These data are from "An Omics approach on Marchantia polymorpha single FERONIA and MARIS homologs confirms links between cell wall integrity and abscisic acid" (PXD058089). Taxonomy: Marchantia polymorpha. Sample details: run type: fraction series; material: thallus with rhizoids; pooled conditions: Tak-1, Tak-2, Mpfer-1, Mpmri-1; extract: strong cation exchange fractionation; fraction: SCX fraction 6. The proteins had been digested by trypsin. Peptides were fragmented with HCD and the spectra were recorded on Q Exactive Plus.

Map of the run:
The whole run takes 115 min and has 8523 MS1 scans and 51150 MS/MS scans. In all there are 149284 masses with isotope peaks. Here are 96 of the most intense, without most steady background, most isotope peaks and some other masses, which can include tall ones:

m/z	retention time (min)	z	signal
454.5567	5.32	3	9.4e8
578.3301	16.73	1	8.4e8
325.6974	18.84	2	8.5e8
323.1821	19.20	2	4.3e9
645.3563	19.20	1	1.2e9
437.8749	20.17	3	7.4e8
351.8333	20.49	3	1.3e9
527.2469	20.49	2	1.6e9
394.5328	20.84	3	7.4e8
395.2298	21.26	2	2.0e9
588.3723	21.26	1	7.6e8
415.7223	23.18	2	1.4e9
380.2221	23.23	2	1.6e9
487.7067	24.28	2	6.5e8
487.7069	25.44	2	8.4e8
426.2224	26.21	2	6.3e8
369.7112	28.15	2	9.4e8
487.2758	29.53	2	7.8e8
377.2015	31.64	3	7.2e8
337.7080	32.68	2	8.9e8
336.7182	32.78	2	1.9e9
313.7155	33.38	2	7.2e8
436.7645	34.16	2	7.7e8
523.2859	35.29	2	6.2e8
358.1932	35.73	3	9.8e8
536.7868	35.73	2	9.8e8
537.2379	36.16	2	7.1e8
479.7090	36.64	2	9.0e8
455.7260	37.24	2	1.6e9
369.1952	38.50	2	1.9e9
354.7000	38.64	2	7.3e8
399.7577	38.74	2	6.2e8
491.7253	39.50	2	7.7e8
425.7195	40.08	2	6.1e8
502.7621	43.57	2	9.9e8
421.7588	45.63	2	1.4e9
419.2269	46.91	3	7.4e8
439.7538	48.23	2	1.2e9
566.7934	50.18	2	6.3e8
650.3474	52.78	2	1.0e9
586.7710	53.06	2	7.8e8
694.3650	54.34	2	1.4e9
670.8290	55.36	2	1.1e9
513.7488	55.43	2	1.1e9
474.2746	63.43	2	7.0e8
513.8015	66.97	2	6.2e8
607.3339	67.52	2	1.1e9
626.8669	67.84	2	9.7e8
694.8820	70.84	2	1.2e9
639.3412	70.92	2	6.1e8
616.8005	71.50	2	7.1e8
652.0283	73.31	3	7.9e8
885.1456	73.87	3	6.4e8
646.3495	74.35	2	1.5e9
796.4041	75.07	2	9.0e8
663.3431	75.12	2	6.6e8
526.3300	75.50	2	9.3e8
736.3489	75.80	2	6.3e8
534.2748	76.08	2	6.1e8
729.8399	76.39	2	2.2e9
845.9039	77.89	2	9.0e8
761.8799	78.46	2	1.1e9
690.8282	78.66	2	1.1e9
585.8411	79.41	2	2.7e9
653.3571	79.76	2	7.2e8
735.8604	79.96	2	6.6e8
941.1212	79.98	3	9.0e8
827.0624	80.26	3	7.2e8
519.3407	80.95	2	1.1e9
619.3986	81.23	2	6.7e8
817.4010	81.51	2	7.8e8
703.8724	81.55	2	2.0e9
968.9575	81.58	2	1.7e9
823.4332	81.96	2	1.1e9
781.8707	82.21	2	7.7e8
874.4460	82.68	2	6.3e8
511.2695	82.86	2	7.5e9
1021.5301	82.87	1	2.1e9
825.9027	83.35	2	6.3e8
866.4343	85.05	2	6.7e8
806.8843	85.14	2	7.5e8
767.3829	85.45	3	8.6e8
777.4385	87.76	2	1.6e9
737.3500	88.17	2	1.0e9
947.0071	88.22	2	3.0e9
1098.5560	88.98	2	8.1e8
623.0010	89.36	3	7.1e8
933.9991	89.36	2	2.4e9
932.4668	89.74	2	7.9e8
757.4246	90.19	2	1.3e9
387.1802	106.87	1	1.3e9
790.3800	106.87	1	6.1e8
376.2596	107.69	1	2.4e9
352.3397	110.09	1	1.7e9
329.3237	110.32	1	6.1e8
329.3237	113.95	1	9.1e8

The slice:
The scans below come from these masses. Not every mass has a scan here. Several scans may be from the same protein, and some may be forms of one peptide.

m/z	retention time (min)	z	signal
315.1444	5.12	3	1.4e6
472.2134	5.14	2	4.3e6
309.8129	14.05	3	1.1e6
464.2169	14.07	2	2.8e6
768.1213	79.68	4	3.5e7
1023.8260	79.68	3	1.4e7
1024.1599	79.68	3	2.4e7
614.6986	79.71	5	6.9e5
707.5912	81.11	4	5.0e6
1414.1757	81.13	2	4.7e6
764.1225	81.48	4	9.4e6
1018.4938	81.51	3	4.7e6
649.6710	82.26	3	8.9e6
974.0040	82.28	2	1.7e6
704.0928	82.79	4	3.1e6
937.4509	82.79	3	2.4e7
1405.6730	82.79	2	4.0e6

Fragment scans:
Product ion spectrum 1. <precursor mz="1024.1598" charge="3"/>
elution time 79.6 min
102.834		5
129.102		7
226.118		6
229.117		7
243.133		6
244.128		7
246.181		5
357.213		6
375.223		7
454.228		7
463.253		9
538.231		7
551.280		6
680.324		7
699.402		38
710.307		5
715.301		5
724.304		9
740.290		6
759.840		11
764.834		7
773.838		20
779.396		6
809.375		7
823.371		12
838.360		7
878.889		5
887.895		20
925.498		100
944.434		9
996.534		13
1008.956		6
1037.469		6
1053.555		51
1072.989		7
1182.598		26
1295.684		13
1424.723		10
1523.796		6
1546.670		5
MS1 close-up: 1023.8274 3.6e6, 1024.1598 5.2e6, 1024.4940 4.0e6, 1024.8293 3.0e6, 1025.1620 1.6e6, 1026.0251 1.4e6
Suggested sequence: DKFM[+15.9949]SDGKEETYVVELEGAPEPNIEVK at M+1
Estimated confidence: secure
Also possible: none
Labelled peaks:
- y1-H2O, 129.10
- b2-H2O, 226.12
- internal VE, 229.12
- internal EL, 243.13
- b2, 244.13
- y2, 246.18
- y3-H2O, 357.21
- y3, 375.22
- internal EPNI, 454.23
- y8(2+), 463.25
- b4, 538.23
- internal PEPNI, 551.28
- internal PEPNIE, 680.32
- y6, 699.40
- b12-H2O(2+), 715.30
- b12(2+), 724.30
- b6, 740.29
- b13-H2O(2+), 764.83
- b13(2+), 773.84
- b14(2+), 823.37
- b15-H2O(2+), 878.89
- b15(2+), 887.90
- y8, 925.50
- b16(2+), 944.43
- y9, 996.53
- b17(2+), 1008.96
- b18(2+), 1037.47
- y10, 1053.56
- b19(2+), 1072.99
- y11, 1182.60
- y12, 1295.68
- y13, 1424.72
- y14, 1523.80
- b13, 1546.67

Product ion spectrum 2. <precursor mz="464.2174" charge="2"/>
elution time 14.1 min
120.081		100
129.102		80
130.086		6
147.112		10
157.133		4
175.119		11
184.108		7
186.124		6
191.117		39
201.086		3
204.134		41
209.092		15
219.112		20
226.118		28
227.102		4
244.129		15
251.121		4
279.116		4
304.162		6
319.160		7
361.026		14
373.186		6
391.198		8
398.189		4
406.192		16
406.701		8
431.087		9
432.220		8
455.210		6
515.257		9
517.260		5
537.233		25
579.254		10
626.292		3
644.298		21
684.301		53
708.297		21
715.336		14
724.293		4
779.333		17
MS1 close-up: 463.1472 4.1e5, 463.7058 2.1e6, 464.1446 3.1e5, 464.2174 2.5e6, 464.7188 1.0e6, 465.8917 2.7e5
Suggested sequence: DKFMSDGK
Estimated confidence: secure
Also possible: none
Labelled peaks:
- immonium F, 120.08
- y1-H2O, 129.10
- y1-NH3, 130.09
- y1, 147.11
- y2-H2O, 186.12
- y2, 204.13
- b2-H2O, 226.12
- b2-NH3, 227.10
- b2, 244.13
- internal FM-CO, 251.12
- internal FM, 279.12
- y3, 319.16
- b3-H2O, 373.19
- b3, 391.20
- y7-NH3(2+), 398.19
- y4, 406.19
- y7(2+), 406.70
- precursor-H2O(2+), 455.21
- y5, 537.23
- y6, 684.30
- b6, 724.29
Apparently also in the isolation window: FAEM[+15.9949]QER (2+, m/z 463.71): y1 175.12, b2 219.11, y2 304.16, y3 432.22, y4 579.25, y5 708.30, y6 779.33

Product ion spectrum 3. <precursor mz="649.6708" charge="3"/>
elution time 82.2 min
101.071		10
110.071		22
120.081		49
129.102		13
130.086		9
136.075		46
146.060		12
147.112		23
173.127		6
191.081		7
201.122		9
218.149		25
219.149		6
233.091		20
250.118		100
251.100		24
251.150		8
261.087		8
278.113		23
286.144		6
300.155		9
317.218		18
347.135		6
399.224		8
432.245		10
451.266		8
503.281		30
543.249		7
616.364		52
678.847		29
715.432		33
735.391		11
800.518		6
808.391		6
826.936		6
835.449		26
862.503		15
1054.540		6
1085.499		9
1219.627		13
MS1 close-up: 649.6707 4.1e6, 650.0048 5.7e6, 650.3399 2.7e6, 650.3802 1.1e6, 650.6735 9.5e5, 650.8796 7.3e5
Suggested sequence: NYSIIHN[+0.9840]NQFVIADVAK
Estimated confidence: uncertain
Also possible: NYSIIHNN[+0.9840]QFVIADVAK, outside chance; NYSIIHNNQ[+0.9840]FVIADVAK, outside chance
Localization is not certain.
Labelled peaks (first sequence):
- immonium Q, 101.07
- immonium H, 110.07
- immonium F, 120.08
- y1-H2O, 129.10
- y1-NH3, 130.09
- immonium Y, 136.08
- y1, 147.11
- y2-NH3, 201.12
- y2, 218.15
- internal YS-H2O, 233.09
- a2, 250.12
- internal YS, 251.10
- internal IH, 251.15
- b2-NH3, 261.09
- b2, 278.11
- internal IAD, 300.16
- y3, 317.22
- b3-H2O, 347.14
- internal VIAD, 399.22
- y4, 432.25
- internal SIIH, 451.27
- y5, 503.28
- b9(2+), 543.25
- y6, 616.36
- y12(2+), 678.85
- y7, 715.43
- y13(2+), 735.39
- y15-NH3(2+), 826.94
- y15(2+), 835.45
- y8, 862.50
- b9, 1085.50
- y11, 1219.63

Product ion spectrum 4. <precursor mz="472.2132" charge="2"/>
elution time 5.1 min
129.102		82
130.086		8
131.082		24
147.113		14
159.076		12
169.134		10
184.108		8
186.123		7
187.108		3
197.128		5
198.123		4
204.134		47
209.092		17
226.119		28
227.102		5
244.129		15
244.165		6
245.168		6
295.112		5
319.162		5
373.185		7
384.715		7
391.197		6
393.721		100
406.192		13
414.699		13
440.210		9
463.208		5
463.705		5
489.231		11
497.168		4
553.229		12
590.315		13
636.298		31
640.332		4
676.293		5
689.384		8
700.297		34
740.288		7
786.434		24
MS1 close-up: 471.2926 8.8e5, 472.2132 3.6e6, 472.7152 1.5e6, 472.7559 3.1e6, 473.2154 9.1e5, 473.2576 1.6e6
Relative to scan 2, the neutral mass is about 15.99 Da heavier. The peaks in common include that scan's b2, b3, y1, y2, y3 and y4. Moved by the same mass, divided by the ion's charge: that scan's b6 to 740.29, y5 to 553.23, y6 to 700.30, y7(2+) to 414.70.
Suggested sequence: DKFM[+15.9949]SDGK
Estimated confidence: secure
Also possible: none
Labelled peaks:
- y1-H2O, 129.10
- y1-NH3, 130.09
- y1, 147.11
- y2-H2O, 186.12
- y2-NH3, 187.11
- y2, 204.13
- b2-H2O, 226.12
- b2-NH3, 227.10
- b2, 244.13
- y3, 319.16
- b3-H2O, 373.19
- b3, 391.20
- y4, 406.19
- y7(2+), 414.70
- precursor-H2O(2+), 463.21
- y5-CH4SO, 489.23
- internal FM[+15.9949]SD, 497.17
- y5, 553.23
- y6-CH4SO, 636.30
- b6-CH4SO, 676.29
- y6, 700.30
- b6, 740.29

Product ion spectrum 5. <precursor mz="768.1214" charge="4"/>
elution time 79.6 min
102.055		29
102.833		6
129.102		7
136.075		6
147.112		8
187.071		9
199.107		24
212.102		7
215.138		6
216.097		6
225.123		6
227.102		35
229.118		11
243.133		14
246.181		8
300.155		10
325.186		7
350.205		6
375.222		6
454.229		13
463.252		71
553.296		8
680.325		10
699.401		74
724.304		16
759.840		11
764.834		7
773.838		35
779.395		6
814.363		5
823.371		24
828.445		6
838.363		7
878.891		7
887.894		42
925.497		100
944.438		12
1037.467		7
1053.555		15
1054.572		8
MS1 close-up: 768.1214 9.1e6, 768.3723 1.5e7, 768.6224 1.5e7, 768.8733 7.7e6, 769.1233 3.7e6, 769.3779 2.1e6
Suggested sequence: DKFM[+15.9949]SDGKEETYVVELEGAPEPNIEVK
Estimated confidence: secure
Also possible: none
Labelled peaks:
- immonium E, 102.06
- y1-H2O, 129.10
- immonium Y, 136.08
- y1, 147.11
- internal EG, 187.07
- internal PN, 212.10
- internal EL-CO, 215.14
- internal EL-H2O, 225.12
- b2-NH3, 227.10
- internal VE, 229.12
- internal EL, 243.13
- y2, 246.18
- internal LEG, 300.16
- internal PNI, 325.19
- y6(2+), 350.21
- y3, 375.22
- internal EPNI, 454.23
- y8(2+), 463.25
- internal PNIEV, 553.30
- internal PEPNIE, 680.33
- y6, 699.40
- b12(2+), 724.30
- b13-H2O(2+), 764.83
- b13(2+), 773.84
- b14-H2O(2+), 814.36
- b14(2+), 823.37
- y7, 828.45
- b15-H2O(2+), 878.89
- b15(2+), 887.89
- y8, 925.50
- b16(2+), 944.44
- b18(2+), 1037.47
- y10, 1053.56

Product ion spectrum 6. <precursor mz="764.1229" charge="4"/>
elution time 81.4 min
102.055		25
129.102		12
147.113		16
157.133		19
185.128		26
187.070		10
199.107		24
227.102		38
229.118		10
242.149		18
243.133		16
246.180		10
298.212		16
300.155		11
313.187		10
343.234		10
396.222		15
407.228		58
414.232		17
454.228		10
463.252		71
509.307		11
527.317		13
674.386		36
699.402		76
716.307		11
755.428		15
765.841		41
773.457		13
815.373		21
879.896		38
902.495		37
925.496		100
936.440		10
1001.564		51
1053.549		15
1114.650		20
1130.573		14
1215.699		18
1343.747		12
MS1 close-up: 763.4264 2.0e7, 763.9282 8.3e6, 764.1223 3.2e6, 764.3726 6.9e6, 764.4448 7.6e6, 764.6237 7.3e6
Relative to scan 5, this peptide measures about 15.99 Da lighter. Shared peaks include scan 5's y1, y2, y6, y8, y8(2+) and y10. Shifted by that mass, divided by the ion's charge: scan 5's b12(2+) to 716.31, b13(2+) to 765.84, b14(2+) to 815.37, b15(2+) to 879.90, b16(2+) to 936.44.
Suggested sequence: DKFMSDGKEETYVVELEGAPEPNIEVK
Estimated confidence: probable
Also possible: none
Labelled peaks:
- immonium E, 102.06
- y1-H2O, 129.10
- y1, 147.11
- internal EG, 187.07
- b2-NH3, 227.10
- internal VE, 229.12
- internal EL, 243.13
- y2, 246.18
- internal LEG, 300.16
- internal EPNI, 454.23
- y8(2+), 463.25
- y6, 699.40
- b12(2+), 716.31
- b13(2+), 765.84
- b14(2+), 815.37
- b15(2+), 879.90
- y8, 925.50
- b16(2+), 936.44
- y10, 1053.55
Apparently also in the isolation window: IAGATLVEVPAVPYK (2+, m/z 764.44): b2 185.13, b3 242.15, b4 313.19, y3 407.23, b5 414.23, b6 527.32, y6 674.39, b8 755.43, y7 773.46, y8 902.50, y9 1001.56, y10 1114.65, y11 1215.70, y13 1343.75

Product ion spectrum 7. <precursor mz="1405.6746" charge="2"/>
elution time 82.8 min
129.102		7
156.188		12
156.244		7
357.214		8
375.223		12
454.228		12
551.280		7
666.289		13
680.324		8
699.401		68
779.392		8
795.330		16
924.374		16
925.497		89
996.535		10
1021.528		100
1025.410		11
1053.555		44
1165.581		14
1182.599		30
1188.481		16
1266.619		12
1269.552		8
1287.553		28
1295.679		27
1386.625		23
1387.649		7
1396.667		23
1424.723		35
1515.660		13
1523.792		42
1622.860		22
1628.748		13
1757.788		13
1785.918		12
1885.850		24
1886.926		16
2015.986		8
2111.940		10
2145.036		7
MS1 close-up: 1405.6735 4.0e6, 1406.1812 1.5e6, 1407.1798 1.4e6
Against scan 6, this peptide measures about 243.13 Da lighter. Shared peaks include that scan's y6, y8 and y10.
Suggested sequence: FMSDGKEETYVVELEGAPEPNIEVK
Estimated confidence: secure
Also possible: none
Labelled peaks:
- y1-H2O, 129.10
- y3-H2O, 357.21
- y3, 375.22
- internal EPNI, 454.23
- internal PEPNI, 551.28
- b6, 666.29
- internal PEPNIE, 680.32
- y6, 699.40
- b7, 795.33
- b8, 924.37
- y8, 925.50
- y9, 996.54
- y10, 1053.56
- y21(2+), 1165.58
- y11, 1182.60
- b10, 1188.48
- y23(2+), 1266.62
- b11-H2O, 1269.55
- b11, 1287.55
- y12, 1295.68
- b12, 1386.63
- precursor-H2O(2+), 1396.67
- y13, 1424.72
- b13, 1515.66
- y14, 1523.79
- y15, 1622.86
- b14, 1628.75
- b15, 1757.79
- y16, 1785.92
- b17, 1885.85
- b19, 2111.94
- y19, 2145.04

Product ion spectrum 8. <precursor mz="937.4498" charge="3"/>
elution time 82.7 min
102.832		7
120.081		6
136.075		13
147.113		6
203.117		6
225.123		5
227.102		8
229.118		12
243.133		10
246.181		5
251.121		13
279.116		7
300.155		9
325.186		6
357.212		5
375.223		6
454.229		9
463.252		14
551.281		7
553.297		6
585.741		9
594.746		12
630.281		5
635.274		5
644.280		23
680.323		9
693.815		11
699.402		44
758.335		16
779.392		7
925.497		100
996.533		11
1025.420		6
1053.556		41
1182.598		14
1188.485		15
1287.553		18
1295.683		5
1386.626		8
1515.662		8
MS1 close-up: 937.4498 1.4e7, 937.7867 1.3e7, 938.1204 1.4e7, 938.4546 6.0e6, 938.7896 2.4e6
Same neutral mass as scan 7, at another charge and at about the same time. Shared peaks include scan 7's b13, y3, y6, y8, y9, y10, y11 and y12.
Suggested sequence: FMSDGKEETYVVELEGAPEPNIEVK
Estimated confidence: secure
Also possible: none
Labelled peaks:
- immonium F, 120.08
- immonium Y, 136.08
- y1, 147.11
- internal EL-H2O, 225.12
- internal PE, 227.10
- internal VE, 229.12
- internal EL, 243.13
- y2, 246.18
- a2, 251.12
- b2, 279.12
- internal LEG, 300.16
- internal PNI, 325.19
- y3-H2O, 357.21
- y3, 375.22
- internal EPNI, 454.23
- y8(2+), 463.25
- internal PEPNI, 551.28
- internal PNIEV, 553.30
- b10-H2O(2+), 585.74
- b10(2+), 594.75
- b11-H2O(2+), 635.27
- b11(2+), 644.28
- internal PEPNIE, 680.32
- b12(2+), 693.82
- y6, 699.40
- b13(2+), 758.34
- y8, 925.50
- y9, 996.53
- b9, 1025.42
- y10, 1053.56
- y11, 1182.60
- b10, 1188.49
- b11, 1287.55
- y12, 1295.68
- b12, 1386.63
- b13, 1515.66

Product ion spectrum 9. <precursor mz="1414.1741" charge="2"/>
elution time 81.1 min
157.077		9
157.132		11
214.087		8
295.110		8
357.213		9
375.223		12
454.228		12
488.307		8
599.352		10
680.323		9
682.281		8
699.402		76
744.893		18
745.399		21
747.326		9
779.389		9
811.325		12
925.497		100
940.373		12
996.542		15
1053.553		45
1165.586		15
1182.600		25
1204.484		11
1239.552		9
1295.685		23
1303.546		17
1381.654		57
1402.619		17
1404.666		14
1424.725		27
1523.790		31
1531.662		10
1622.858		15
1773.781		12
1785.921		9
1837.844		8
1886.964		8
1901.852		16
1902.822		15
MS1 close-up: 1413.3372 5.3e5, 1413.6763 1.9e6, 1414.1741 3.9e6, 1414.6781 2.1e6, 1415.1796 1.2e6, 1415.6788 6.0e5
Suggested sequence: FM[+15.9949]SDGKEETYVVELEGAPEPNIEVK at M+1
Estimated confidence: secure
Also possible: none
Labelled peaks:
- b2, 295.11
- y3-H2O, 357.21
- y3, 375.22
- internal EPNI, 454.23
- y4, 488.31
- internal PEPNIE, 680.32
- b6, 682.28
- y6, 699.40
- b7-CH4SO, 747.33
- b7, 811.33
- y8, 925.50
- b8, 940.37
- y9, 996.54
- y10, 1053.55
- y21(2+), 1165.59
- y11, 1182.60
- b10, 1204.48
- b11-CH4SO, 1239.55
- y12, 1295.69
- b11, 1303.55
- b12, 1402.62
- precursor-H2O(2+), 1404.67
- y13, 1424.73
- y14, 1523.79
- b13, 1531.66
- y15, 1622.86
- b15, 1773.78
- y16, 1785.92
- b17-CH4SO, 1837.84
- y17, 1886.96
- b17, 1901.85

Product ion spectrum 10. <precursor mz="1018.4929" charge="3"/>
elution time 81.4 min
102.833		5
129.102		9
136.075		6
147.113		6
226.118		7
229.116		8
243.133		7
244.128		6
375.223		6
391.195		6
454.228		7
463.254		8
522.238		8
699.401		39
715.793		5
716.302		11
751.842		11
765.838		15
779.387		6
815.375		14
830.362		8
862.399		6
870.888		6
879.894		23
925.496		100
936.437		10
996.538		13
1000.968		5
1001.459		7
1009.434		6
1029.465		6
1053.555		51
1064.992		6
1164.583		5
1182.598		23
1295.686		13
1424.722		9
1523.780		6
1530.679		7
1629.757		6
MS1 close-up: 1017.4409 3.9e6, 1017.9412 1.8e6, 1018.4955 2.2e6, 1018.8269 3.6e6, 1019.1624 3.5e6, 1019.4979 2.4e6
Same neutral mass as scan 6, at another charge and at about the same time. Recurring here: that scan's b14(2+), b15(2+), b16(2+), y1, y6, y8, y8(2+) and y10.
Suggested sequence: DKFMSDGKEETYVVELEGAPEPNIEVK
Estimated confidence: secure
Also possible: none
Labelled peaks:
- y1-H2O, 129.10
- immonium Y, 136.08
- y1, 147.11
- b2-H2O, 226.12
- internal VE, 229.12
- internal EL, 243.13
- b2, 244.13
- y3, 375.22
- b3, 391.20
- internal EPNI, 454.23
- y8(2+), 463.25
- b4, 522.24
- y6, 699.40
- b12(2+), 716.30
- b13(2+), 765.84
- b14(2+), 815.38
- b15-H2O(2+), 870.89
- b15(2+), 879.89
- y8, 925.50
- b16(2+), 936.44
- y9, 996.54
- b17(2+), 1000.97
- b18(2+), 1029.47
- y10, 1053.56
- b19(2+), 1064.99
- y11-H2O, 1164.58
- y11, 1182.60
- y12, 1295.69
- y13, 1424.72
- y14, 1523.78
- b13, 1530.68
- b14, 1629.76

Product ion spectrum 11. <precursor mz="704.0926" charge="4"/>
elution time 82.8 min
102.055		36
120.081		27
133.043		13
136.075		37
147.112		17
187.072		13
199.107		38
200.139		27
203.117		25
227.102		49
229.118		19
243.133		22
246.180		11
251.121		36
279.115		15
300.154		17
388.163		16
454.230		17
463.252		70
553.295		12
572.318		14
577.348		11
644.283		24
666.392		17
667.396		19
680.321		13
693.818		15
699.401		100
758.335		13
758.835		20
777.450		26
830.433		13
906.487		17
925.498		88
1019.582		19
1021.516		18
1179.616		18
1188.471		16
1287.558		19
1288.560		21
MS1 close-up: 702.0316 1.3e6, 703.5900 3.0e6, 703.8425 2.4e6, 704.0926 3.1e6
Suggested sequence: FMSDGKEETYVVELEGAPEPNIEVK at M+3
Estimated confidence: probable
Also possible: none
Labelled peaks:
- immonium E, 102.06
- immonium F, 120.08
- immonium Y, 136.08
- y1, 147.11
- internal EG, 187.07
- internal PE-CO, 199.11
- internal PE, 227.10
- internal VE, 229.12
- internal EL, 243.13
- y2, 246.18
- a2, 251.12
- b2, 279.12
- internal LEG, 300.15
- internal EPNI, 454.23
- y8(2+), 463.25
- internal PNIEV, 553.30
- b11(2+), 644.28
- internal PEPNIE, 680.32
- b12(2+), 693.82
- y6, 699.40
- b13(2+), 758.34
- b13(2+) M+1, 758.84
- y8, 925.50
- b10, 1188.47
- b11, 1287.56
- b11 M+1, 1288.56

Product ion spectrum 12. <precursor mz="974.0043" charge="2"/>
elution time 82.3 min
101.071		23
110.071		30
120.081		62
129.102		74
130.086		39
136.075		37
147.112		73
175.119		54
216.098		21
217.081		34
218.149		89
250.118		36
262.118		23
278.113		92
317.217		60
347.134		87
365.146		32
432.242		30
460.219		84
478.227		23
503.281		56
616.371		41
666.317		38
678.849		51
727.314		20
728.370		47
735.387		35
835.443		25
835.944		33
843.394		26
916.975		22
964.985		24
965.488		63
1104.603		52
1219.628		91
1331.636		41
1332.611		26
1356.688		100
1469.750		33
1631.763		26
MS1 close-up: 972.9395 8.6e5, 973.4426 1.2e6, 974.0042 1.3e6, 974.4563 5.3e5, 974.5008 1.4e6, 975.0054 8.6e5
Suggested sequence: NYSIIHN[+0.9840]NQFVIADVAK
Estimated confidence: secure
Also possible: none
Labelled peaks:
- immonium Q, 101.07
- immonium H, 110.07
- immonium F, 120.08
- y1-H2O, 129.10
- y1-NH3, 130.09
- immonium Y, 136.08
- y1, 147.11
- y2, 218.15
- a2, 250.12
- b2, 278.11
- y3, 317.22
- b3-H2O, 347.13
- b3, 365.15
- y4, 432.24
- b4-H2O, 460.22
- b4, 478.23
- y5, 503.28
- y6, 616.37
- b11(2+), 666.32
- y12(2+), 678.85
- b6, 728.37
- y13(2+), 735.39
- y15(2+), 835.44
- y15(2+) M+1, 835.94
- b7, 843.39
- y16(2+), 916.98
- precursor-H2O(2+), 964.99
- precursor-NH3(2+), 965.49
- y10, 1104.60
- y11, 1219.63
- b11, 1331.64
- y12, 1356.69

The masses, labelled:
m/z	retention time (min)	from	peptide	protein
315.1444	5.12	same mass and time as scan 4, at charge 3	DKFM[+15.9949]SDGK	Tubby C-terminal domain-containing protein (A0A176WI07)
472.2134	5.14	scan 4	DKFM[+15.9949]SDGK	Tubby C-terminal domain-containing protein (A0A176WI07)
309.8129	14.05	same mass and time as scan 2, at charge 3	DKFMSDGK	Tubby C-terminal domain-containing protein (A0A176WI07)
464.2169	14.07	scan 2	DKFMSDGK	Tubby C-terminal domain-containing protein (A0A176WI07)
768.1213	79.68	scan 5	DKFM[+15.9949]SDGKEETYVVELEGAPEPNIEVK	Tubby C-terminal domain-containing protein (A0A176WI07)
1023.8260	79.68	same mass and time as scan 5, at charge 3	DKFM[+15.9949]SDGKEETYVVELEGAPEPNIEVK	Tubby C-terminal domain-containing protein (A0A176WI07)
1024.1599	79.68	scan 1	DKFM[+15.9949]SDGKEETYVVELEGAPEPNIEVK at M+1	Tubby C-terminal domain-containing protein (A0A176WI07)
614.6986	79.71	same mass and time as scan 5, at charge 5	DKFM[+15.9949]SDGKEETYVVELEGAPEPNIEVK	Tubby C-terminal domain-containing protein (A0A176WI07)
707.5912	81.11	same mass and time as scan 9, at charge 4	FM[+15.9949]SDGKEETYVVELEGAPEPNIEVK at M+1	Tubby C-terminal domain-containing protein (A0A176WI07)
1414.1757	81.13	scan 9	FM[+15.9949]SDGKEETYVVELEGAPEPNIEVK at M+1	Tubby C-terminal domain-containing protein (A0A176WI07)
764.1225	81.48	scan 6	DKFMSDGKEETYVVELEGAPEPNIEVK	Tubby C-terminal domain-containing protein (A0A176WI07)
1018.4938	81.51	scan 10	DKFMSDGKEETYVVELEGAPEPNIEVK	Tubby C-terminal domain-containing protein (A0A176WI07)
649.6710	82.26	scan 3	NYSIIHN[+0.9840]NQFVIADVAK (site uncertain)	Tubby C-terminal domain-containing protein (A0A176WI07)
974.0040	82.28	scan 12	NYSIIHN[+0.9840]NQFVIADVAK	Tubby C-terminal domain-containing protein (A0A176WI07)
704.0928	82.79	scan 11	FMSDGKEETYVVELEGAPEPNIEVK at M+3	Tubby C-terminal domain-containing protein (A0A176WI07)
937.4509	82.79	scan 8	FMSDGKEETYVVELEGAPEPNIEVK	Tubby C-terminal domain-containing protein (A0A176WI07)
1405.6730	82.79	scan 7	FMSDGKEETYVVELEGAPEPNIEVK	Tubby C-terminal domain-containing protein (A0A176WI07)

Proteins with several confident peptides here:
- Scans 1, 2, 3, 4, 5, 6, 7, 8, 9, 10, 11 and 12: 4 peptides of Tubby C-terminal domain-containing protein (AXG93_107s1010, A0A176WI07). These scans cover residues 229-255 and 262-278 of its 334 residues.